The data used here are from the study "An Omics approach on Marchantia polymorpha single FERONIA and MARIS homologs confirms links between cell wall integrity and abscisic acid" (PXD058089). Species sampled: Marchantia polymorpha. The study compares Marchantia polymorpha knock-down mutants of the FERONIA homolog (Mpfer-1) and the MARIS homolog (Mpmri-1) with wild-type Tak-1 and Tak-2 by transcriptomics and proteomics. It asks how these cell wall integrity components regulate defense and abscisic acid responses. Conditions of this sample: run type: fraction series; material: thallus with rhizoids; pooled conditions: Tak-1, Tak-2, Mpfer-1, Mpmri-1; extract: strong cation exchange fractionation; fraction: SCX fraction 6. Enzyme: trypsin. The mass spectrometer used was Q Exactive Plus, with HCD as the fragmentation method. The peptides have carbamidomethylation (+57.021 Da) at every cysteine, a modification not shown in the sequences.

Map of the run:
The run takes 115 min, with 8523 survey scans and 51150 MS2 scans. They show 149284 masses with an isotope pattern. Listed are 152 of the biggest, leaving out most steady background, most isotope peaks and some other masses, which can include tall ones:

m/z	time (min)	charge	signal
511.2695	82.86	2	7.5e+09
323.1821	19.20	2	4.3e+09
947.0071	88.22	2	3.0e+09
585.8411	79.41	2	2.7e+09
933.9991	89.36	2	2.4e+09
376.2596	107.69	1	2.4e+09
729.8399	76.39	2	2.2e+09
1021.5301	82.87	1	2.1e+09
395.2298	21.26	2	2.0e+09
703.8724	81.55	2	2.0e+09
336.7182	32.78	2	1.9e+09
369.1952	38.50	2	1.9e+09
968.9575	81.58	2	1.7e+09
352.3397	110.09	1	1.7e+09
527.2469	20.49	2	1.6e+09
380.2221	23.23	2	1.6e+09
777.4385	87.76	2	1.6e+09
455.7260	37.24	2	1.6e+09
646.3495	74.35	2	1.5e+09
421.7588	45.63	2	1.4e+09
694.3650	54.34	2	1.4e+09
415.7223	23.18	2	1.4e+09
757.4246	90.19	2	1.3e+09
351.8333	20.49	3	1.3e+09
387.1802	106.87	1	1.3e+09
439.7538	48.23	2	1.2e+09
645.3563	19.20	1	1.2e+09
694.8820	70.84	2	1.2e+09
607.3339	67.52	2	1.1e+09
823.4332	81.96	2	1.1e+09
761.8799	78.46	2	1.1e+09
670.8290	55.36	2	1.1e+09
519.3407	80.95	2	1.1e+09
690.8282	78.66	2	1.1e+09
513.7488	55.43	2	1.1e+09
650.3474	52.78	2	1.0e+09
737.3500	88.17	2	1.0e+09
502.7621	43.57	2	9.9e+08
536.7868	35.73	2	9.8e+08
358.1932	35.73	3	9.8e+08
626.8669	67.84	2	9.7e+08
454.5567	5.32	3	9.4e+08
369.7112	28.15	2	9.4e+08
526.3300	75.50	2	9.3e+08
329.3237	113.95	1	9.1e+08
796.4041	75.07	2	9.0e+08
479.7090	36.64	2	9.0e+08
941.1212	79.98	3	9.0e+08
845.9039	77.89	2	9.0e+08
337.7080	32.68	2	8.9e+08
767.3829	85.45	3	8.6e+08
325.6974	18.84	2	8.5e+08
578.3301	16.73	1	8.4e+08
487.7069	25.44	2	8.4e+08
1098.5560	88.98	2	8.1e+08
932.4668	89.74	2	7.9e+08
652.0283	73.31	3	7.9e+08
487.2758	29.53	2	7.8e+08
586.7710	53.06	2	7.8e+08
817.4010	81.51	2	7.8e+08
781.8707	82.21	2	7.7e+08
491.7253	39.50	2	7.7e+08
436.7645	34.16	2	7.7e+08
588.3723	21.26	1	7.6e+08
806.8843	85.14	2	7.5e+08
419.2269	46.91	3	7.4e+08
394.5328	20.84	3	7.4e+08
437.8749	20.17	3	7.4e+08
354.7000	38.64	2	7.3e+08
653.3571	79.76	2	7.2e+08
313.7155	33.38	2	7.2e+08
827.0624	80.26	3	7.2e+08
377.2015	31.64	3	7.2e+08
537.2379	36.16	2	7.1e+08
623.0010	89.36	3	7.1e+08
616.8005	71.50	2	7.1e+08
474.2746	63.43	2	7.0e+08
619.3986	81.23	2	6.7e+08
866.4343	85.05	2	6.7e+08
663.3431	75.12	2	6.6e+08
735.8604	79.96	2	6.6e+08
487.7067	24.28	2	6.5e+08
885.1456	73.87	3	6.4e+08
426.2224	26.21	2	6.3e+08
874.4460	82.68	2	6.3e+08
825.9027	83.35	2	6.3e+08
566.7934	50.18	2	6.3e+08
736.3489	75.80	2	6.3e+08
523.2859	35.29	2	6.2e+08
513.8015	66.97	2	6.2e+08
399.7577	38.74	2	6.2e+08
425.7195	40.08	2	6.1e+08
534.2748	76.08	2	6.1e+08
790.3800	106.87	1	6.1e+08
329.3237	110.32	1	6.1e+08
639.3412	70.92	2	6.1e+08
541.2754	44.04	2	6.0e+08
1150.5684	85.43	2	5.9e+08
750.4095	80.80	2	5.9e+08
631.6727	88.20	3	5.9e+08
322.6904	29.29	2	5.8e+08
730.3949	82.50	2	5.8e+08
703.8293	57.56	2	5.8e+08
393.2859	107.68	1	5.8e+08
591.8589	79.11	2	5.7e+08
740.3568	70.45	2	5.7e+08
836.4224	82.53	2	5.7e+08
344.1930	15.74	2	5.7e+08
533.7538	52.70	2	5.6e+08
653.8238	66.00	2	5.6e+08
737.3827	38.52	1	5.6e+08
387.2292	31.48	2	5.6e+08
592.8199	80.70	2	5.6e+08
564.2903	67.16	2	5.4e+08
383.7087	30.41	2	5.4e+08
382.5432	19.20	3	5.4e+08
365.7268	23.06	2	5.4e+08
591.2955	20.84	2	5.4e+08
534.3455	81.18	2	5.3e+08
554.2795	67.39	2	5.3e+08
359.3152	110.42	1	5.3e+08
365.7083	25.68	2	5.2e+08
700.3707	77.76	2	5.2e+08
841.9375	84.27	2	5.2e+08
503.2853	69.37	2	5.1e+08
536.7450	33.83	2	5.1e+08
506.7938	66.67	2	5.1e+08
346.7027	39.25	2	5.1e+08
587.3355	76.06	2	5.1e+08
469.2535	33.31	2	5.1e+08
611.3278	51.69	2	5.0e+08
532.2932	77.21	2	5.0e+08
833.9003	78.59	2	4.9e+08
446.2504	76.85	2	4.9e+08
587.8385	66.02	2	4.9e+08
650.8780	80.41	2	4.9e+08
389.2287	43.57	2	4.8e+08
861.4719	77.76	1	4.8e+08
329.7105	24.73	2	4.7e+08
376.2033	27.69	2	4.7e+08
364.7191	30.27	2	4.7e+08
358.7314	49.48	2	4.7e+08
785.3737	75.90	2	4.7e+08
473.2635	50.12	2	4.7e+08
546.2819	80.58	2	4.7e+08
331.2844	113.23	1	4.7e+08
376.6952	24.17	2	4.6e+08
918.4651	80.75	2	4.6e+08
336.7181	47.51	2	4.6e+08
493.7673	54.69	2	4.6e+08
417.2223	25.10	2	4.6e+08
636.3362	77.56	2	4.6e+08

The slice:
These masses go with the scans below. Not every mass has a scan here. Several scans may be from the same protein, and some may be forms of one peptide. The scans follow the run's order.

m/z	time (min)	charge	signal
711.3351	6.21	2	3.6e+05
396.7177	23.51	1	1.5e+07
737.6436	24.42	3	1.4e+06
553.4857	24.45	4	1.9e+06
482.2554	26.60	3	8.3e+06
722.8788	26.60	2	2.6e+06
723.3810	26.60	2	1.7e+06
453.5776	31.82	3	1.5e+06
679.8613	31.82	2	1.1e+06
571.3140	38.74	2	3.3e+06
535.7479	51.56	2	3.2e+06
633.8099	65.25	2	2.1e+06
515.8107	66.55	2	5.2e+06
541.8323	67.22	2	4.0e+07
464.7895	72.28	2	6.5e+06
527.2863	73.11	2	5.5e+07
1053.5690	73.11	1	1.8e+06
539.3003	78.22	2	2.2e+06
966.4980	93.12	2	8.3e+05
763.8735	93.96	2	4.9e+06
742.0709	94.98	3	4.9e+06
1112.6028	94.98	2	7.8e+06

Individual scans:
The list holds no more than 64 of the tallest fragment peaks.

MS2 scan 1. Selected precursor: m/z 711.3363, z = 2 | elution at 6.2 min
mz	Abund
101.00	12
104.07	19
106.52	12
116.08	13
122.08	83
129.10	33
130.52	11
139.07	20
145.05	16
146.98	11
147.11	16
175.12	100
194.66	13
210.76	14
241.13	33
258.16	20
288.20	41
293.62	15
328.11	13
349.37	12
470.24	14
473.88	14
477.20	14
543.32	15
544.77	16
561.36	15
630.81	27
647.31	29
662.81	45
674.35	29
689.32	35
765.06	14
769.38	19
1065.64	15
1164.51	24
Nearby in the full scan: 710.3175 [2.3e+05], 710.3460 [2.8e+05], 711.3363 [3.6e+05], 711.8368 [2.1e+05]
Interpreted peaks: nothing assigned
Sequences that fit: unknown

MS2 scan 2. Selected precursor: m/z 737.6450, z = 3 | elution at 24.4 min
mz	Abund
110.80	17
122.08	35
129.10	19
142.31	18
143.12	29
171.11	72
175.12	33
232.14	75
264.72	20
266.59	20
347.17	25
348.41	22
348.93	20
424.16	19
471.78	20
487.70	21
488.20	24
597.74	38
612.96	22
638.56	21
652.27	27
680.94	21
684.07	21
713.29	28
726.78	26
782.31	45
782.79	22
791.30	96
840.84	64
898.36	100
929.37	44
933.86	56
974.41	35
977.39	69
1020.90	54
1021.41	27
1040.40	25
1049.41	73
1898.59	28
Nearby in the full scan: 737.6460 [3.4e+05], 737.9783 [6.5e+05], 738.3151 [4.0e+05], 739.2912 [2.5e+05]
Interpreted peaks: 175.12 is y1+ +R, 232.14 is y2+ +G, 347.17 is y3+ +D, 713.29 is y7+, 929.37 is y9+ +SE, 597.74 is y11++ +HQ, 726.78 is y13++ +EE, 791.30 is y14++ +E, 840.84 is y15++ +V, 898.36 is y16++ +D, 933.86 is y17++ +A, 977.39 is y18++ +S, 1020.90 is y19++ +S, 680.94 is y19+++, 1049.41 is y20++ +G, 171.11 is b2+ +LG, 1040.40 is y10-NH3+, 782.31 is y14-H2O++, 782.79 is y14-NH3++, 143.12 is a2+
Sequences that fit: {"LGSSADVEEEHQSEGHGDDGR": "firm, 99%"}
Protein: Mitochondrial proton/calcium exchanger protein (Mp_5g07930, A0AAF6BG25)

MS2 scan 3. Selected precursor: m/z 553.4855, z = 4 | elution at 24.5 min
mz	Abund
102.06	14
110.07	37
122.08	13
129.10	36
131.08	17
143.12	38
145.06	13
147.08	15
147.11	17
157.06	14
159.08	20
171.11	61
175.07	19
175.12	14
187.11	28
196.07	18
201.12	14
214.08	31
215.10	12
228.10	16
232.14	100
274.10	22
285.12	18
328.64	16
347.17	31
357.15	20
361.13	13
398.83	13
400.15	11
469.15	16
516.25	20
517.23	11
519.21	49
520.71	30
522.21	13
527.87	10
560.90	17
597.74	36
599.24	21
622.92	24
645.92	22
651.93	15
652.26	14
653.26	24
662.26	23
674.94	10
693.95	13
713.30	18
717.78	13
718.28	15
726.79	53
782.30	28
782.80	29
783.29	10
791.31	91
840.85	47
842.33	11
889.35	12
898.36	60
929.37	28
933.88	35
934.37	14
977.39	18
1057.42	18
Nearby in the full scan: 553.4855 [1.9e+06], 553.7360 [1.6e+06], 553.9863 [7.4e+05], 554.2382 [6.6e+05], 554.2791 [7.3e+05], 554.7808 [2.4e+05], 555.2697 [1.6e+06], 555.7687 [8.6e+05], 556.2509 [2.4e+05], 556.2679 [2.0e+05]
The same neutral mass as scan 2, in a different charge state and at about the same time. Shared peaks include scan 2's y9+, y11++, y13++, y14++, y15++, y16++, y17++ and y18++.
Interpreted peaks: 175.12 is y1+ +R, 232.14 is y2+ +G, 347.17 is y3+ +D, 519.21 is y5+ +GD, 328.64 is y6++ +H, 713.30 is y7+ +G, 357.15 is y7++, 842.33 is y8+ +E, 929.37 is y9+ +S, 1057.42 is y10+ +Q, 597.74 is y11++ +H, 398.83 is y11+++, 662.26 is y12++ +E, 726.79 is y13++ +E, 791.31 is y14++ +E, 527.87 is y14+++, 840.85 is y15++ +V, 560.90 is y15+++, 898.36 is y16++ +D, 599.24 is y16+++, 933.88 is y17++ +A, 622.92 is y17+++, 977.39 is y18++ +S, 651.93 is y18+++, 171.11 is b2+ +LG, 520.71 is y10-NH3++, 653.26 is y12-H2O++, 717.78 is y13-H2O++, 718.28 is y13-NH3++, 782.30 is y14-H2O++, 782.80 is y14-NH3++, 889.35 is y16-H2O++, 143.12 is a2+, 131.08 is int. SA-CO, 145.06 is int. GS, 147.08 is int. SS-CO, 157.06 is int. SS-H2O, 159.08 is int. SA, 175.07 is int. SS, 187.11 is int. DV-CO, 215.10 is int. DV, 274.10 is int. SAD, 361.13 is int. SSAD, 102.06 is imm(E), 110.07 is imm(H)
Sequences that fit: {"LGSSADVEEEHQSEGHGDDGR": "firm, 99%"}
Protein: Mitochondrial proton/calcium exchanger protein (Mp_5g07930, A0AAF6BG25)

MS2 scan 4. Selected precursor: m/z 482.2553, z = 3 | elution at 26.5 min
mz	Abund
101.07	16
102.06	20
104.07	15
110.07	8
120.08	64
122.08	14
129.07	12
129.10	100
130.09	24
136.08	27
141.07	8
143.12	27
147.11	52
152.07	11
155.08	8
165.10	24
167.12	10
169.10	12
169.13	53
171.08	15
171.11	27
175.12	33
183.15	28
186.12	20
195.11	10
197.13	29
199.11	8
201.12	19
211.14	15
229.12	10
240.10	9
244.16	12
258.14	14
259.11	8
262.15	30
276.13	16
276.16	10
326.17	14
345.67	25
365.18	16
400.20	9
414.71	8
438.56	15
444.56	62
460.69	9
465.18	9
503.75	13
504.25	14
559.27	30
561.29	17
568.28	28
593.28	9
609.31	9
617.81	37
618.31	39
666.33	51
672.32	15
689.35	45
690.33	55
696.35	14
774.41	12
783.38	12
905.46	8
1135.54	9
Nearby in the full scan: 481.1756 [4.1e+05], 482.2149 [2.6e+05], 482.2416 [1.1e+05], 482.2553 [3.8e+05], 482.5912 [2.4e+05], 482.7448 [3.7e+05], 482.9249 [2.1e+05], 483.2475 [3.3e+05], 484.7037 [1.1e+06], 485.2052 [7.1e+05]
Interpreted peaks: 147.11 is y1+ +K, 276.16 is y2+ +E, 593.28 is y5+ +TSE, 690.33 is y6+ +P, 345.67 is y6++, 905.46 is y8+ +SK, 503.75 is y9++ +T, 1135.54 is y10+ +E, 568.28 is y10++, 617.81 is y11++ +V, 666.33 is y12++ +P, 444.56 is y12+++, 211.14 is b2+ +LP, 129.10 is y1-H2O+, 130.09 is y1-NH3+, 258.14 is y2-H2O+, 672.32 is y6-H2O+, 559.27 is y10-H2O++, 183.15 is a2+, 326.17 is int. PVE, 102.06 is imm(E), 504.25 is y9++ isotope, 618.31 is y11++ isotope
Sequences that fit: {"LPVETSKPTSEEK": "firm, 99%"}
Protein: Uncharacterized protein (AXG93_4461s1100, A0A176WR96)

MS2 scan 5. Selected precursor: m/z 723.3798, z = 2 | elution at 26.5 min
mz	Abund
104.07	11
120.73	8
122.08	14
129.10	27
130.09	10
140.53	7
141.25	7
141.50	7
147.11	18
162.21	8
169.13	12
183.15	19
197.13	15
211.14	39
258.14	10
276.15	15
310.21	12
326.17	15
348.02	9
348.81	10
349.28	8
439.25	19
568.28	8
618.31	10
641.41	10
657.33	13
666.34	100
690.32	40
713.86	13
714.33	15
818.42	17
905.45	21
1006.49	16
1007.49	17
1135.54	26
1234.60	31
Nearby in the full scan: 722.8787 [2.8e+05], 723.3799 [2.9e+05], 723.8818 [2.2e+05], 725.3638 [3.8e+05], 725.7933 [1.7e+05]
Interpreted peaks: 147.11 is y1+ +K, 276.15 is y2+ +E, 690.32 is y6+, 818.42 is y7+ +K, 905.45 is y8+ +S, 1006.49 is y9+ +T, 1135.54 is y10+ +E, 568.28 is y10++, 1234.60 is y11+ +V, 666.34 is y12++ +P, 211.14 is b2+ +LP, 310.21 is b3+ +V, 439.25 is b4+ +E, 129.10 is y1-H2O+, 130.09 is y1-NH3+, 258.14 is y2-H2O+, 657.33 is y12-H2O++, 183.15 is a2+, 713.86 is precursor-H2O++, 169.13 is int. PV-CO, 197.13 is int. PV, 326.17 is int. PVE, 1007.49 is y9+ isotope
Sequences that fit: {"LPVETSKPTSEEK picked at isotope +1": "firm, 99%"}
Protein: Uncharacterized protein (AXG93_4461s1100, A0A176WR96)

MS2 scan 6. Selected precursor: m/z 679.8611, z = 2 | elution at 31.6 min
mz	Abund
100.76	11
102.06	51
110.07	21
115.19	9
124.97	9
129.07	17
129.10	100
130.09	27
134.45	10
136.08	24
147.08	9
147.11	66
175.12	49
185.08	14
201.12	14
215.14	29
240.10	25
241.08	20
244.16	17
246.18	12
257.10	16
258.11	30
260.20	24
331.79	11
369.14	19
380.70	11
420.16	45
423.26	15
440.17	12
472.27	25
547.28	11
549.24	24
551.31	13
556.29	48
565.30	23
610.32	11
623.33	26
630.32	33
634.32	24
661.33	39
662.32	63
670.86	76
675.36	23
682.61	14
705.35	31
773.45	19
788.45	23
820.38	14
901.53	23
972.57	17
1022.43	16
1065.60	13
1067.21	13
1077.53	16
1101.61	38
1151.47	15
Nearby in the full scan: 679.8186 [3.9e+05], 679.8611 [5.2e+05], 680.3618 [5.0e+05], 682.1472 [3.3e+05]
Interpreted peaks: 147.11 is y1+ +K, 547.28 is y5+, 675.36 is y6+ +K, 788.45 is y7+ +I, 901.53 is y8+ +L, 972.57 is y9+ +A, 1101.61 is y10+ +E, 551.31 is y10++, 258.11 is b2+ +EQ, 129.10 is y1-H2O+, 130.09 is y1-NH3+, 201.12 is y2-NH3+, 240.10 is b2-H2O+, 241.08 is b2-NH3+, 369.14 is b3-H2O+, 440.17 is b4-H2O+, 102.06 is a1+, 670.86 is precursor-H2O++
Sequences that fit: {"EQEALIKEEAAK": "firm, 99%"}
Protein: Mitochondrial proton/calcium exchanger protein (Mp_5g07930, A0AAF6BG25)

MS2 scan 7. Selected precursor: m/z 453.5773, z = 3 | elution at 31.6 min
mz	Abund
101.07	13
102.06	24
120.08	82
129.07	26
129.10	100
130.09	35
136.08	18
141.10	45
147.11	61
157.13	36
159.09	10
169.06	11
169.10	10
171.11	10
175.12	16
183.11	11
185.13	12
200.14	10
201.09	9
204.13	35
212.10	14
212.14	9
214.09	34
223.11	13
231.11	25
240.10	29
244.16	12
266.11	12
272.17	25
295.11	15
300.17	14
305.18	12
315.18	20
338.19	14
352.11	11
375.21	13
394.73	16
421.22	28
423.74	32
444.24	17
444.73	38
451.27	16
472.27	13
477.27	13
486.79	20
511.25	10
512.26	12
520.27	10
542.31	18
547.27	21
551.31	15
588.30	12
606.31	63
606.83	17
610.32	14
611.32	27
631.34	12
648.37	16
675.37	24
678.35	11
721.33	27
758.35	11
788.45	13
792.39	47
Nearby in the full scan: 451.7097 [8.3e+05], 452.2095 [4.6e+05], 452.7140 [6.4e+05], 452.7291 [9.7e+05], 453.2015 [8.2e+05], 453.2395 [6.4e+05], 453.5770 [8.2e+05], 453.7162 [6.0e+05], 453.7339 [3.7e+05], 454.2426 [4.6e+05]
Same neutral mass as scan 6, in a different charge state and at about the same time. Shared peaks include that scan's y1+, y5+, y6+, y7+ and y10++.
Interpreted peaks: 147.11 is y1+ +K, 547.27 is y5+, 675.37 is y6+ +K, 338.19 is y6++, 788.45 is y7+ +I, 394.73 is y7++, 451.27 is y8++ +L, 486.79 is y9++ +A, 551.31 is y10++ +E, 129.10 is y1-H2O+, 130.09 is y1-NH3+, 200.14 is y2-H2O+, 542.31 is y10-H2O++, 606.83 is y11-NH3++, 240.10 is b2-H2O+, 102.06 is a1+, 101.07 is imm(Q)
Sequences that fit: {"EQEALIKEEAAK": "firm, 99%"}
Protein: Mitochondrial proton/calcium exchanger protein (Mp_5g07930, A0AAF6BG25)
Likely co-fragmented peptide: IWETATGK/2 at m/z 453.24, with 204.13 is y2+, 300.17 is b2+, 305.18 is y3+, 477.27 is y5+, 606.31 is y6+, 792.39 is y7+

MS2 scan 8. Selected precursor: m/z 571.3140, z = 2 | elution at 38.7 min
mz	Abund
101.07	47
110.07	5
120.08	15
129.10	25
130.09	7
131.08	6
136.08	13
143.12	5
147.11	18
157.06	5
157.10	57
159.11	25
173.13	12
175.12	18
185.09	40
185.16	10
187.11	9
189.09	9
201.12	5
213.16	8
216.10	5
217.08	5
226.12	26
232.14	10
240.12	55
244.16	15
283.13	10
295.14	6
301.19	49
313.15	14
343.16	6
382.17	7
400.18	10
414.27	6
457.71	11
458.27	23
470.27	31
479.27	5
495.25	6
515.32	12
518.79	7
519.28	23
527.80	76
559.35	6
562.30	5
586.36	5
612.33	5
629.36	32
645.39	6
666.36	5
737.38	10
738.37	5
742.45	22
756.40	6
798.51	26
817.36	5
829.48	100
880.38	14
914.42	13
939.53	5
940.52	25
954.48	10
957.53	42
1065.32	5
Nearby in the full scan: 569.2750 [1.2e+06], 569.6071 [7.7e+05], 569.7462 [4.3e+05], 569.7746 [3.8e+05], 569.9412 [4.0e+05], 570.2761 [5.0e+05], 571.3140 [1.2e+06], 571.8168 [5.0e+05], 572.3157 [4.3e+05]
Interpreted peaks: 147.11 is y1+ +K, 244.16 is y2+ +P, 301.19 is y3+ +G, 414.27 is y4+ +L, 515.32 is y5+ +T, 629.36 is y6+ +N, 742.45 is y7+ +I, 829.48 is y8+ +S, 957.53 is y9+ +Q, 479.27 is y9++, 527.80 is y10++ +P, 185.09 is b2+ +SP, 313.15 is b3+ +Q, 400.18 is b4+ +S, 129.10 is y1-H2O+, 130.09 is y1-NH3+, 612.33 is y6-NH3+, 939.53 is y9-H2O+, 940.52 is y9-NH3+, 470.27 is y9-H2O++, 518.79 is y10-H2O++, 519.28 is y10-NH3++, 295.14 is b3-H2O+, 382.17 is b4-H2O+, 495.25 is b5-H2O+, 157.10 is a2+, 562.30 is precursor-H2O++, 173.13 is int. SI-CO, 201.12 is int. SI, 216.10 is int. QS, 226.12 is int. PQ, 101.07 is imm(Q)
Sequences that fit: {"SPQSINTLGPK": "firm, 99%"}
Protein: Uncharacterized protein (AXG93_2018s1110, A0A176WDF3)

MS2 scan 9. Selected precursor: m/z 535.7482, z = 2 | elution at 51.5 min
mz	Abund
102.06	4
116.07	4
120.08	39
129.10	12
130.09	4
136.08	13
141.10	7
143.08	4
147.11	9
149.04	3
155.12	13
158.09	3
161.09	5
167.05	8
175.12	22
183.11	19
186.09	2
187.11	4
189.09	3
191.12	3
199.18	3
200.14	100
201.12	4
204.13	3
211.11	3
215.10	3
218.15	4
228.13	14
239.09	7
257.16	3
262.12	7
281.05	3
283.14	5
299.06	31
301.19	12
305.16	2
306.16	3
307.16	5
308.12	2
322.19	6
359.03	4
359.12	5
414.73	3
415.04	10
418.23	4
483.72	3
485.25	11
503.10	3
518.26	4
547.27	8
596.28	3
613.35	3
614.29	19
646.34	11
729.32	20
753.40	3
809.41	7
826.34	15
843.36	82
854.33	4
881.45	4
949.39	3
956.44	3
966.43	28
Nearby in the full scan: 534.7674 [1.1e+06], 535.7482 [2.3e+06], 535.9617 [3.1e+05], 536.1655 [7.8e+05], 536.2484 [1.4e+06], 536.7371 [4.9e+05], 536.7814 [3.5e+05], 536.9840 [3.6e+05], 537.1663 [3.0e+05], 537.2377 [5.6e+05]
Interpreted peaks: 175.12 is y1+ +R, 322.19 is y2+ +F, 485.25 is y3+ +Y, 614.29 is y4+ +E, 729.32 is y5+ +D, 843.36 is y6+ +N, 956.44 is y7+ +I, 228.13 is b2+ +NI, 158.09 is y1-NH3+, 305.16 is y2-NH3+, 596.28 is y4-H2O+, 826.34 is y6-NH3+, 211.11 is b2-NH3+, 200.14 is a2+, 359.12 is int. NDE, 102.06 is imm(E), 120.08 is imm(F), 136.08 is imm(Y)
Sequences that fit: {"NINDEYFR": "firm, 99%"}
Protein: Uncharacterized protein (AXG93_2139s1290, A0A176WMV1)

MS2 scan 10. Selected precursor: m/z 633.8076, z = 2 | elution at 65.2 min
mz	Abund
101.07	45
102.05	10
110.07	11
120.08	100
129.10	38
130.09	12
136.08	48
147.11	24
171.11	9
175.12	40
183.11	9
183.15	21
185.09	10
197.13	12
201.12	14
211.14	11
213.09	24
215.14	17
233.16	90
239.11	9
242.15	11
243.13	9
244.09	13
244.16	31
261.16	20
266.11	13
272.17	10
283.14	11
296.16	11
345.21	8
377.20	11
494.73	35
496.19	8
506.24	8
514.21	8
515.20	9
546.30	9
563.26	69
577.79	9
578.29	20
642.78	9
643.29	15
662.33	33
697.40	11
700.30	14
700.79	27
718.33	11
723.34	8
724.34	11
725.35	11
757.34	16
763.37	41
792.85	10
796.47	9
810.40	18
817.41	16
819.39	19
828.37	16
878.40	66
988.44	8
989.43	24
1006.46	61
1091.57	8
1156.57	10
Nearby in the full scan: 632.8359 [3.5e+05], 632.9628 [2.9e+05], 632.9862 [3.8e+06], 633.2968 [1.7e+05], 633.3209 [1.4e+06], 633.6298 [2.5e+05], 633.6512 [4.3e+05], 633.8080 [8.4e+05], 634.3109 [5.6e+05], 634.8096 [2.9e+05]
Interpreted peaks: 175.12 is y1+ +R, 377.20 is y3+ +MA, 506.24 is y4+ +E, 563.26 is y5+ +G, 662.33 is y6+ +V, 763.37 is y7+ +T, 878.40 is y8+ +D, 1006.46 is y9+ +Q, 261.16 is b2+ +FL, 988.44 is y9-H2O+, 989.43 is y9-NH3+, 494.73 is y9-H2O++, 233.16 is a2+, 183.11 is int. TV-H2O, 201.12 is int. TV, 242.15 is int. LQ, 244.09 is int. QD, 101.07 is imm(Q), 102.05 is imm(E), 120.08 is imm(F)
Sequences that fit: {"FLQDTVGEMAR": "good, 90%"}
Protein: Mitochondrial proton/calcium exchanger protein (Mp_5g07930, A0AAF6BG25)

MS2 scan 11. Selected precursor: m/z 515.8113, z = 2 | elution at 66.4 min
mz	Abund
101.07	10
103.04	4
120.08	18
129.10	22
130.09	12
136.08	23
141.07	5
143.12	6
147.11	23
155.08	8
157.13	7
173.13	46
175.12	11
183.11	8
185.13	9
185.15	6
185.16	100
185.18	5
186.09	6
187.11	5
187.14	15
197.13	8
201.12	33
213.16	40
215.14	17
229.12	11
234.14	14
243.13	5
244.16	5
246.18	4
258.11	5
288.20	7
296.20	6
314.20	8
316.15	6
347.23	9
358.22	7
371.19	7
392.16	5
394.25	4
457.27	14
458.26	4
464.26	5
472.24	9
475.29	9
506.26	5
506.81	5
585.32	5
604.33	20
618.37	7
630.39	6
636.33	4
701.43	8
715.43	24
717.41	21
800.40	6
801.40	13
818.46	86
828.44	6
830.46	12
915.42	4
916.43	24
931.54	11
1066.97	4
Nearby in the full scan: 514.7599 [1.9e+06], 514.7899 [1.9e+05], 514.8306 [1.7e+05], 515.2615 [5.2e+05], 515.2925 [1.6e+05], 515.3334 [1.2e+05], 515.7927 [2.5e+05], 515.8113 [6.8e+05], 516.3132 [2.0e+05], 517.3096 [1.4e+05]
Interpreted peaks: 147.11 is y1+ +K, 234.14 is y2+ +S, 347.23 is y3+ +L, 475.29 is y4+ +Q, 604.33 is y5+ +E, 717.41 is y6+ +L, 818.46 is y7+ +T, 931.54 is y8+ +L, 213.16 is b2+ +VL, 314.20 is b3+ +T, 129.10 is y1-H2O+, 130.09 is y1-NH3+, 458.26 is y4-NH3+, 457.27 is y8-H2O++, 296.20 is b3-H2O+, 185.16 is a2+, 506.81 is precursor-H2O++, 173.13 is int. LS-CO, 183.11 is int. LS-H2O, 187.14 is int. LT-CO, 197.13 is int. LT-H2O, 201.12 is int. LS, 215.14 is int. LT, 243.13 is int. LE, 258.11 is int. EQ, 371.19 is int. LEQ, 472.24 is int. TLEQ, 101.07 is imm(Q)
Sequences that fit: {"VLTLEQLSK": "firm, 99%"}
Protein: Uncharacterized protein (AXG93_4461s1100, A0A176WR96)

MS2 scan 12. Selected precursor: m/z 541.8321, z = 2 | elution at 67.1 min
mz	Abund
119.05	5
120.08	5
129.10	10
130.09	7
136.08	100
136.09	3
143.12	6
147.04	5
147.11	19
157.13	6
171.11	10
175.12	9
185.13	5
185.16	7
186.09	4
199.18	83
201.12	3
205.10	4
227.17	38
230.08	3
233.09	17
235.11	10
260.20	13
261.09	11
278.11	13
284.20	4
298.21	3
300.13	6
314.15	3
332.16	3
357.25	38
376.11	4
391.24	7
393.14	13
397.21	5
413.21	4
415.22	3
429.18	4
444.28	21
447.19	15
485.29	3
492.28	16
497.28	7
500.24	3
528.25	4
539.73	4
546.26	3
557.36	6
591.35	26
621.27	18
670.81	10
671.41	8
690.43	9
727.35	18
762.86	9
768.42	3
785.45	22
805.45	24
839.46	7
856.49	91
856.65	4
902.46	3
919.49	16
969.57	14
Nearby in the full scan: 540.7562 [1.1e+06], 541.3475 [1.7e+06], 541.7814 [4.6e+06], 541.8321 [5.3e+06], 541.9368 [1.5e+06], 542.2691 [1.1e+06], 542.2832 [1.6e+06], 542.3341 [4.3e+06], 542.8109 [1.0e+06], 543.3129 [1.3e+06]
Interpreted peaks: 147.11 is y1+ +K, 260.20 is y2+ +L, 357.25 is y3+ +P, 444.28 is y4+ +S, 557.36 is y5+ +L, 671.41 is y6+ +N, 785.45 is y7+ +N, 856.49 is y8+ +A, 969.57 is y9+ +L, 485.29 is y9++, 227.17 is b2+ +LL, 298.21 is b3+ +A, 129.10 is y1-H2O+, 130.09 is y1-NH3+, 839.46 is y8-NH3+, 805.45 is b8-H2O+, 199.18 is a2+, 157.13 is int. LA-CO, 185.13 is int. LA, 186.09 is int. AN, 201.12 is int. LS, 300.13 is int. ANN, 413.21 is int. LANN
Sequences that fit: {"LLANNLSPLK": "firm, 99%"}
Protein: Uncharacterized protein (AXG93_2018s1110, A0A176WDF3)
Likely co-fragmented peptide: YNDVVTMLK/2 at m/z 541.78, with 278.11 is b2+, 391.24 is y3+, 393.14 is b3+, 492.28 is y4+, 591.35 is y5+, 690.43 is y6+, 919.49 is y8+

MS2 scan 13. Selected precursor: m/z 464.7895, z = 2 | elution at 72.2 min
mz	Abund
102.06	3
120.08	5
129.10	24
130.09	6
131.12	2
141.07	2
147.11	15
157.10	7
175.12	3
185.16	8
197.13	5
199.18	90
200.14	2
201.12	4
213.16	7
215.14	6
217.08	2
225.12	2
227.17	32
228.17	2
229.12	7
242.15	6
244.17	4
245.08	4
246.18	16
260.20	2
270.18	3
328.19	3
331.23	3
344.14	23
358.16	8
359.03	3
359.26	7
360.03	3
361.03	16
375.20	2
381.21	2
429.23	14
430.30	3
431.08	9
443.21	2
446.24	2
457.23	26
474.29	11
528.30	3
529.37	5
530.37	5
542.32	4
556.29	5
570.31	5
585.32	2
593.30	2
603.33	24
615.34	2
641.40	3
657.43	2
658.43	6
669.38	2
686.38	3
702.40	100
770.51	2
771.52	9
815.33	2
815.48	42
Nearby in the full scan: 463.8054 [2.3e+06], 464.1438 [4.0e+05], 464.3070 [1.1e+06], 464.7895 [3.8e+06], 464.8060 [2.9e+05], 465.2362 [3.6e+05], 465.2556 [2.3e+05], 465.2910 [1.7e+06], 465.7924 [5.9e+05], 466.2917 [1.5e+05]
Interpreted peaks: 147.11 is y1+ +K, 246.18 is y2+ +V, 359.26 is y3+ +I, 474.29 is y4+ +D, 603.33 is y5+ +E, 702.40 is y6+ +V, 815.48 is y7+ +L, 227.17 is b2+ +IL, 570.31 is b5+ +VED, 129.10 is y1-H2O+, 130.09 is y1-NH3+, 585.32 is y5-H2O+, 199.18 is a2+, 542.32 is a5+, 185.16 is int. LV-CO, 201.12 is int. VE-CO, 213.16 is int. LV, 217.08 is int. ED-CO, 229.12 is int. VE, 245.08 is int. ED, 328.19 is int. DIV, 344.14 is int. VED, 358.16 is int. EDI, 457.23 is int. LVED, 102.06 is imm(E)
Sequences that fit: {"ILVEDIVK": "firm, 99%"}
Protein: Mitochondrial proton/calcium exchanger protein (Mp_5g07930, A0AAF6BG25)
Likely co-fragmented peptide: GVLQVVAIK/2 at m/z 463.81, with 157.10 is b2+, 260.20 is y2+, 270.18 is b3+, 331.23 is y3+, 430.30 is y4+, 529.37 is y5+, 657.43 is y6+, 770.51 is y7+

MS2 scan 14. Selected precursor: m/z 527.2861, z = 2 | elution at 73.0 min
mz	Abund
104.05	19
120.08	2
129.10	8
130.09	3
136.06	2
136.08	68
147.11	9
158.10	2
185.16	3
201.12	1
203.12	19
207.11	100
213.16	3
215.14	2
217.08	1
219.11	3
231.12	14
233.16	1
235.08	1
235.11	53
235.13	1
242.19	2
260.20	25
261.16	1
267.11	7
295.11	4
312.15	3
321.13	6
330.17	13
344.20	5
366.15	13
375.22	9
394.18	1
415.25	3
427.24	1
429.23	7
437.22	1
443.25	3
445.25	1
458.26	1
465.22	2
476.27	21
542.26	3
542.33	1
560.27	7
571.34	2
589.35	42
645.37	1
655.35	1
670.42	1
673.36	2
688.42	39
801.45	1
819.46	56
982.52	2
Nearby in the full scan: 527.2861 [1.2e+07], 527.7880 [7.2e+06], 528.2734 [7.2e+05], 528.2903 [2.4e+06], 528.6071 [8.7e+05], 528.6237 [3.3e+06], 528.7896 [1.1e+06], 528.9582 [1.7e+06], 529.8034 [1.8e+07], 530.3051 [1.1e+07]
Interpreted peaks: 147.11 is y1+ +K, 260.20 is y2+ +L, 375.22 is y3+ +D, 476.27 is y4+ +T, 589.35 is y5+ +I, 688.42 is y6+ +V, 819.46 is y7+ +M, 982.52 is y8+ +Y, 235.11 is b2+ +AY, 366.15 is b3+ +M, 465.22 is b4+ +V, 129.10 is y1-H2O+, 130.09 is y1-NH3+, 242.19 is y2-H2O+, 458.26 is y4-H2O+, 571.34 is y5-H2O+, 670.42 is y6-H2O+, 801.45 is y7-H2O+, 207.11 is a2+, 437.22 is a4+, 185.16 is int. VI-CO, 203.12 is int. MV-CO, 213.16 is int. VI, 215.14 is int. IT, 217.08 is int. TD, 231.12 is int. MV, 267.11 is int. YM-CO, 295.11 is int. YM, 312.15 is int. ITD-H2O, 330.17 is int. ITD, 344.20 is int. MVI, 394.18 is int. YMV, 429.23 is int. VITD, 443.25 is int. ITDL, 445.25 is int. MVIT, 104.05 is imm(M), 136.08 is imm(Y)
Sequences that fit: {"AYMVITDLK": "firm, 99%"}
Protein: Uncharacterized protein (AXG93_2018s1110, A0A176WDF3)

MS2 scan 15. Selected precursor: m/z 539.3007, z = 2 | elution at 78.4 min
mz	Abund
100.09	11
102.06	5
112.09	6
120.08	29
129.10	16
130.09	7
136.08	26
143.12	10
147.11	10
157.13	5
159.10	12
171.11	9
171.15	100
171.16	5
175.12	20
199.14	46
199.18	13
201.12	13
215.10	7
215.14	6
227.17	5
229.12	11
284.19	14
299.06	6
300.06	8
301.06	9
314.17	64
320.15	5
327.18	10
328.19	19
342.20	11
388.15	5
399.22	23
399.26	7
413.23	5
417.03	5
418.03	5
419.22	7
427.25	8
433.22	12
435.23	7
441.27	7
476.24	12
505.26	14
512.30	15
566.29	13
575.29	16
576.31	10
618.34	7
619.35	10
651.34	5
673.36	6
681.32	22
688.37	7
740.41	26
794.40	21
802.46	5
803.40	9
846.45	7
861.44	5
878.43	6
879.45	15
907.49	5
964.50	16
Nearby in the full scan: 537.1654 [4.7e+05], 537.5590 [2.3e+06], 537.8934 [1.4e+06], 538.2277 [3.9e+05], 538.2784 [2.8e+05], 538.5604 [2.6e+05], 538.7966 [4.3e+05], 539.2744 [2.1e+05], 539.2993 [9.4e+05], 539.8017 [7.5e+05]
Interpreted peaks: 147.11 is y1+ +K, 419.22 is y4+ +GQS, 566.29 is y5+ +F, 681.32 is y6+ +D, 794.40 is y7+ +I, 907.49 is y8+ +L, 964.50 is y9+ +G, 171.11 is b2+ +LG, 284.19 is b3+ +L, 512.30 is b5+ +ID, 129.10 is y1-H2O+, 130.09 is y1-NH3+, 143.12 is a2+, 342.20 is int. LID, 120.08 is imm(F)
Sequences that fit: {"LGLIDFGQSK": "firm, 99%"}
Protein: Protein kinase domain-containing protein (Mp_5g15210, A0AAF6BIL0)

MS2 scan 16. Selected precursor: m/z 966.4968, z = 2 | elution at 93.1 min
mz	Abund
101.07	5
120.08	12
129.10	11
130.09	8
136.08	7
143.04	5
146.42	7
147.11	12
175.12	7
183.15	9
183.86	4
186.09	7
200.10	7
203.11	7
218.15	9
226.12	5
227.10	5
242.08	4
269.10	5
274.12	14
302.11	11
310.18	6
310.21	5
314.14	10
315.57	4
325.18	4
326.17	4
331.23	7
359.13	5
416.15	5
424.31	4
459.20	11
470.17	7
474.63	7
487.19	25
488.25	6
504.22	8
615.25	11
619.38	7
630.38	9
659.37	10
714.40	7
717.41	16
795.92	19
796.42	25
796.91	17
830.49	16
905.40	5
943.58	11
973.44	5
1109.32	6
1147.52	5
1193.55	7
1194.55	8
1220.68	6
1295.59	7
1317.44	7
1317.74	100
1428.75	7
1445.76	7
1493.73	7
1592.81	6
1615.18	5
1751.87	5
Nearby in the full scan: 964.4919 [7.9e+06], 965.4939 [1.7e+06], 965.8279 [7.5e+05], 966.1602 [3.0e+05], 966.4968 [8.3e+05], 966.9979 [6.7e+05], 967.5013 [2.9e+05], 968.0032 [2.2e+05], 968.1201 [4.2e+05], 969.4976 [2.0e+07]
Interpreted peaks: 147.11 is y1+ +K, 218.15 is y2+ +A, 331.23 is y3+ +I, 630.38 is y6+ +GLE, 717.41 is y7+ +S, 830.49 is y8+ +L, 943.58 is y9+ +L, 1220.68 is y11+ +NY, 1317.74 is y12+ +P, 659.37 is y12++, 302.11 is b2+ +DW, 359.13 is b3+ +G, 416.15 is b4+ +G, 487.19 is b5+ +A, 615.25 is b6+ +Q, 129.10 is y1-H2O+, 130.09 is y1-NH3+, 1428.75 is y13-NH3+, 714.40 is y13-H2O++, 274.12 is a2+, 459.20 is a5+, 186.09 is int. GGA, 200.10 is int. AQ, 226.12 is int. QP, 314.14 is int. GGAQ, 488.25 is int. PNYL, 101.07 is imm(Q), 136.08 is imm(Y)
Sequences that fit: {"DWGGAQPNYLLSGLEIAK": "firm, 99%"}
Protein: Uncharacterized protein (AXG93_2139s1290, A0A176WMV1)

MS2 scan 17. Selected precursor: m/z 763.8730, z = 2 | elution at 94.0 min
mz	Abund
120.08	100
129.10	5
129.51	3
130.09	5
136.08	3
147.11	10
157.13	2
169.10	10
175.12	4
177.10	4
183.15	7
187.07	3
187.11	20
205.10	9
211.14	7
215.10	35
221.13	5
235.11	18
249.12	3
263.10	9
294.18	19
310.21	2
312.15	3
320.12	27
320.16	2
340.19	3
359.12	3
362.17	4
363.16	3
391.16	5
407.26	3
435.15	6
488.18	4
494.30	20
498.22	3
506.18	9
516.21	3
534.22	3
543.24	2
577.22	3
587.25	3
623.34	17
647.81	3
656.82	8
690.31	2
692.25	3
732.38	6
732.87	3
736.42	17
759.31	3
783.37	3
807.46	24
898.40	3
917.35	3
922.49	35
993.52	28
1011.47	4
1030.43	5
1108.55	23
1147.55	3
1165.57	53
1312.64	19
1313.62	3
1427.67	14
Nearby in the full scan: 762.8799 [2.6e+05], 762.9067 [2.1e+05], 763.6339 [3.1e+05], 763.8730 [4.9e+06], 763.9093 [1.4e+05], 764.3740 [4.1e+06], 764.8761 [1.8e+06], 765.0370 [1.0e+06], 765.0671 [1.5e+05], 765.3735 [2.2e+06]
Interpreted peaks: 147.11 is y1+ +K, 294.18 is y2+ +F, 407.26 is y3+ +I, 494.30 is y4+ +S, 623.34 is y5+ +E, 736.42 is y6+ +L, 807.46 is y7+ +A, 922.49 is y8+ +D, 993.52 is y9+ +A, 1108.55 is y10+ +D, 1165.57 is y11+ +G, 1312.64 is y12+ +F, 656.82 is y12++, 1427.67 is y13+ +D, 215.10 is b2+ +VD, 362.17 is b3+ +F, 534.22 is b5+ +GD, 129.10 is y1-H2O+, 130.09 is y1-NH3+, 1147.55 is y11-H2O+, 647.81 is y12-H2O++, 187.11 is a2+, 177.10 is int. FG-CO, 187.07 is int. DA, 205.10 is int. FG, 235.11 is int. DF-CO, 263.10 is int. DF, 320.12 is int. DFG, 359.12 is int. GDAD, 391.16 is int. FGDA, 435.15 is int. DFGD, 120.08 is imm(F)
Sequences that fit: {"VDFGDADALESIFK": "firm, 99%"}
Protein: ornithine aminotransferase (AXG93_2852s1360, A0A176WJT9)

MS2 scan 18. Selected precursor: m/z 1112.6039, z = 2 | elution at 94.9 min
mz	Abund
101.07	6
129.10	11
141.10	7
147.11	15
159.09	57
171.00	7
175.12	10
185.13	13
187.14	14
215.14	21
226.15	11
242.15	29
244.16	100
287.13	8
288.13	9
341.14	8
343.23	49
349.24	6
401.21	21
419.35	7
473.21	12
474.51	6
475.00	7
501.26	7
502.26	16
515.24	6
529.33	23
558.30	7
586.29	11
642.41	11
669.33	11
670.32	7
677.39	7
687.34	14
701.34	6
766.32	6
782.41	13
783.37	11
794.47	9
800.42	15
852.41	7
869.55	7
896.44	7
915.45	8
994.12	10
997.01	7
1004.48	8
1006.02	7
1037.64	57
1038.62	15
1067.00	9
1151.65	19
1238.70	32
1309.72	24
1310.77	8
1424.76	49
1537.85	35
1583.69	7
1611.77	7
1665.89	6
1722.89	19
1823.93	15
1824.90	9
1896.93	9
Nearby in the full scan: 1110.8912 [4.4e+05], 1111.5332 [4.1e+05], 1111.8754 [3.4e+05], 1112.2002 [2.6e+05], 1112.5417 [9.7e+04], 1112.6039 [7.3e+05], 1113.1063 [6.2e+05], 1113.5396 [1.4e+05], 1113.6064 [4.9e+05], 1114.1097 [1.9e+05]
Interpreted peaks: 147.11 is y1+ +K, 244.16 is y2+ +P, 343.23 is y3+ +V, 529.33 is y5+ +SV, 642.41 is y6+ +L, 869.55 is y8+ +NI, 1037.64 is y10+ +PA, 1151.65 is y11+ +N, 1238.70 is y12+ +S, 1309.72 is y13+ +A, 1424.76 is y14+ +D, 1537.85 is y15+ +L, 1665.89 is y16+ +Q, 215.14 is b2+ +TL, 401.21 is b3+ +W, 502.26 is b4+ +T, 687.34 is b6+ +GQ, 800.42 is b7+ +L, 915.45 is b8+ +D, 129.10 is y1-H2O+, 226.15 is y2-H2O+, 997.01 is y19-NH3++, 669.33 is b6-H2O+, 670.32 is b6-NH3+, 782.41 is b7-H2O+, 187.14 is a2+, 242.15 is int. QL, 287.13 is int. TGQ, 288.13 is int. WT, 473.21 is int. WTGQ, 101.07 is imm(Q), 159.09 is imm(W)
Sequences that fit: {"TLWTGQLDASNPANILSVVPK": "firm, 99%"}
Protein: Uncharacterized protein (AXG93_2018s1110, A0A176WDF3)

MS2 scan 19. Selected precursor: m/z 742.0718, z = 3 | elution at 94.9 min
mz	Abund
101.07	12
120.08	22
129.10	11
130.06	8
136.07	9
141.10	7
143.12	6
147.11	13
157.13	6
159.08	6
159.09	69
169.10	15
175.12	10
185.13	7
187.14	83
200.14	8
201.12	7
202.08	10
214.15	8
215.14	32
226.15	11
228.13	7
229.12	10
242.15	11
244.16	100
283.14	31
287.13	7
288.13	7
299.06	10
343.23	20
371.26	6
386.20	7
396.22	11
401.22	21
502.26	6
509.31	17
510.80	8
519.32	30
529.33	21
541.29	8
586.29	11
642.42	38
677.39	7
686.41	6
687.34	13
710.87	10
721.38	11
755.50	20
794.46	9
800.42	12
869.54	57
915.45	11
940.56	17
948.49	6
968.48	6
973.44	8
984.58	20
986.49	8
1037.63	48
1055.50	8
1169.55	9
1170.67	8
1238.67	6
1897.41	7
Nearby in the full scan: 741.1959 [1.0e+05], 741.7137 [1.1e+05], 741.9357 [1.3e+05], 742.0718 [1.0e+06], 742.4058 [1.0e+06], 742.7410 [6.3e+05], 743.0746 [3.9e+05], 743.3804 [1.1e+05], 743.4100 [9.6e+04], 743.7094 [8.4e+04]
Same neutral mass as scan 18, in a different charge state and at about the same time. Recurring here: scan 18's b8+, y1+, y2+, y3+, y5+, y6+, y8+ and y10+.
Interpreted peaks: 147.11 is y1+ +K, 244.16 is y2+ +P, 343.23 is y3+ +V, 529.33 is y5+ +SV, 642.42 is y6+ +L, 755.50 is y7+ +I, 869.54 is y8+ +N, 940.56 is y9+ +A, 1037.63 is y10+ +P, 519.32 is y10++, 215.14 is b2+ +TL, 401.22 is b3+ +W, 502.26 is b4+ +T, 687.34 is b6+ +GQ, 800.42 is b7+ +L, 915.45 is b8+ +D, 986.49 is b9+ +A, 129.10 is y1-H2O+, 226.15 is y2-H2O+, 510.80 is y10-NH3++, 968.48 is b9-H2O+, 1055.50 is b10-H2O+, 1169.55 is b11-H2O+, 187.14 is a2+, 141.10 is int. PA-CO, 159.08 is int. TG, 169.10 is int. PA, 200.14 is int. NI-CO, 201.12 is int. LS, 202.08 is int. SN, 214.15 is int. QL-CO, 228.13 is int. NI, 229.12 is int. LD, 242.15 is int. QL, 283.14 is int. NPA, 287.13 is int. TGQ, 288.13 is int. WT, 396.22 is int. PANI, 509.31 is int. PANIL, 101.07 is imm(Q), 159.09 is imm(W)
Sequences that fit: {"TLWTGQLDASNPANILSVVPK": "firm, 99%"}
Protein: Uncharacterized protein (AXG93_2018s1110, A0A176WDF3)

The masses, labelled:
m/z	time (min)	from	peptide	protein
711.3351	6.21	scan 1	unknown	-
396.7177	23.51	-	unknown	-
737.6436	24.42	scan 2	LGSSADVEEEHQSEGHGDDGR	Mitochondrial proton/calcium exchanger protein (A0AAF6BG25)
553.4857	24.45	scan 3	LGSSADVEEEHQSEGHGDDGR	Mitochondrial proton/calcium exchanger protein (A0AAF6BG25)
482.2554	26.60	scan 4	LPVETSKPTSEEK	Uncharacterized protein (A0A176WR96)
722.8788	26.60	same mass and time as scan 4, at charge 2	LPVETSKPTSEEK	Uncharacterized protein (A0A176WR96)
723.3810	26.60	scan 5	LPVETSKPTSEEK picked at isotope +1	Uncharacterized protein (A0A176WR96)
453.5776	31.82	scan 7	EQEALIKEEAAK	Mitochondrial proton/calcium exchanger protein (A0AAF6BG25)
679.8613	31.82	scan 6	EQEALIKEEAAK	Mitochondrial proton/calcium exchanger protein (A0AAF6BG25)
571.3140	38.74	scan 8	SPQSINTLGPK	Uncharacterized protein (A0A176WDF3)
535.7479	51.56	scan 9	NINDEYFR	Uncharacterized protein (A0A176WMV1)
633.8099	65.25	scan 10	FLQDTVGEMAR	Mitochondrial proton/calcium exchanger protein (A0AAF6BG25)
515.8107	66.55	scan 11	VLTLEQLSK	Uncharacterized protein (A0A176WR96)
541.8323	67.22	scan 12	LLANNLSPLK	Uncharacterized protein (A0A176WDF3)
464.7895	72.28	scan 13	ILVEDIVK	Mitochondrial proton/calcium exchanger protein (A0AAF6BG25)
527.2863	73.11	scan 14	AYMVITDLK	Uncharacterized protein (A0A176WDF3)
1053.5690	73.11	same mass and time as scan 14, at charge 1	AYMVITDLK	Uncharacterized protein (A0A176WDF3)
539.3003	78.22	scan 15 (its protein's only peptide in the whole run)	LGLIDFGQSK	Protein kinase domain-containing protein (A0AAF6BIL0) (rests on one peptide)
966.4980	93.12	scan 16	DWGGAQPNYLLSGLEIAK	Uncharacterized protein (A0A176WMV1)
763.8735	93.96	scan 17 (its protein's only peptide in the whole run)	VDFGDADALESIFK	ornithine aminotransferase (A0A176WJT9) (rests on one peptide)
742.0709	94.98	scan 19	TLWTGQLDASNPANILSVVPK	Uncharacterized protein (A0A176WDF3)
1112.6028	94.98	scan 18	TLWTGQLDASNPANILSVVPK	Uncharacterized protein (A0A176WDF3)

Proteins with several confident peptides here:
- Scans 2, 3, 6, 7, 10 and 13: 4 peptides of Mitochondrial proton/calcium exchanger protein (Mp_5g07930, A0AAF6BG25). These scans cover residues 339-349, 549-560 and 769-797 of its 806 residues.
- Scans 4, 5 and 11: 2 peptides of Uncharacterized protein (AXG93_4461s1100, A0A176WR96). These scans cover residues 119-127 and 174-186 of its 268 residues.
- Scans 8, 12, 14, 18 and 19: 4 peptides of Uncharacterized protein (AXG93_2018s1110, A0A176WDF3). These scans cover residues 43-52, 67-77, 91-99 and 107-127 of its 150 residues.
- Scans 9 and 16: 2 peptides of Uncharacterized protein (AXG93_2139s1290, A0A176WMV1). These scans cover residues 239-256 and 482-489 of its 589 residues.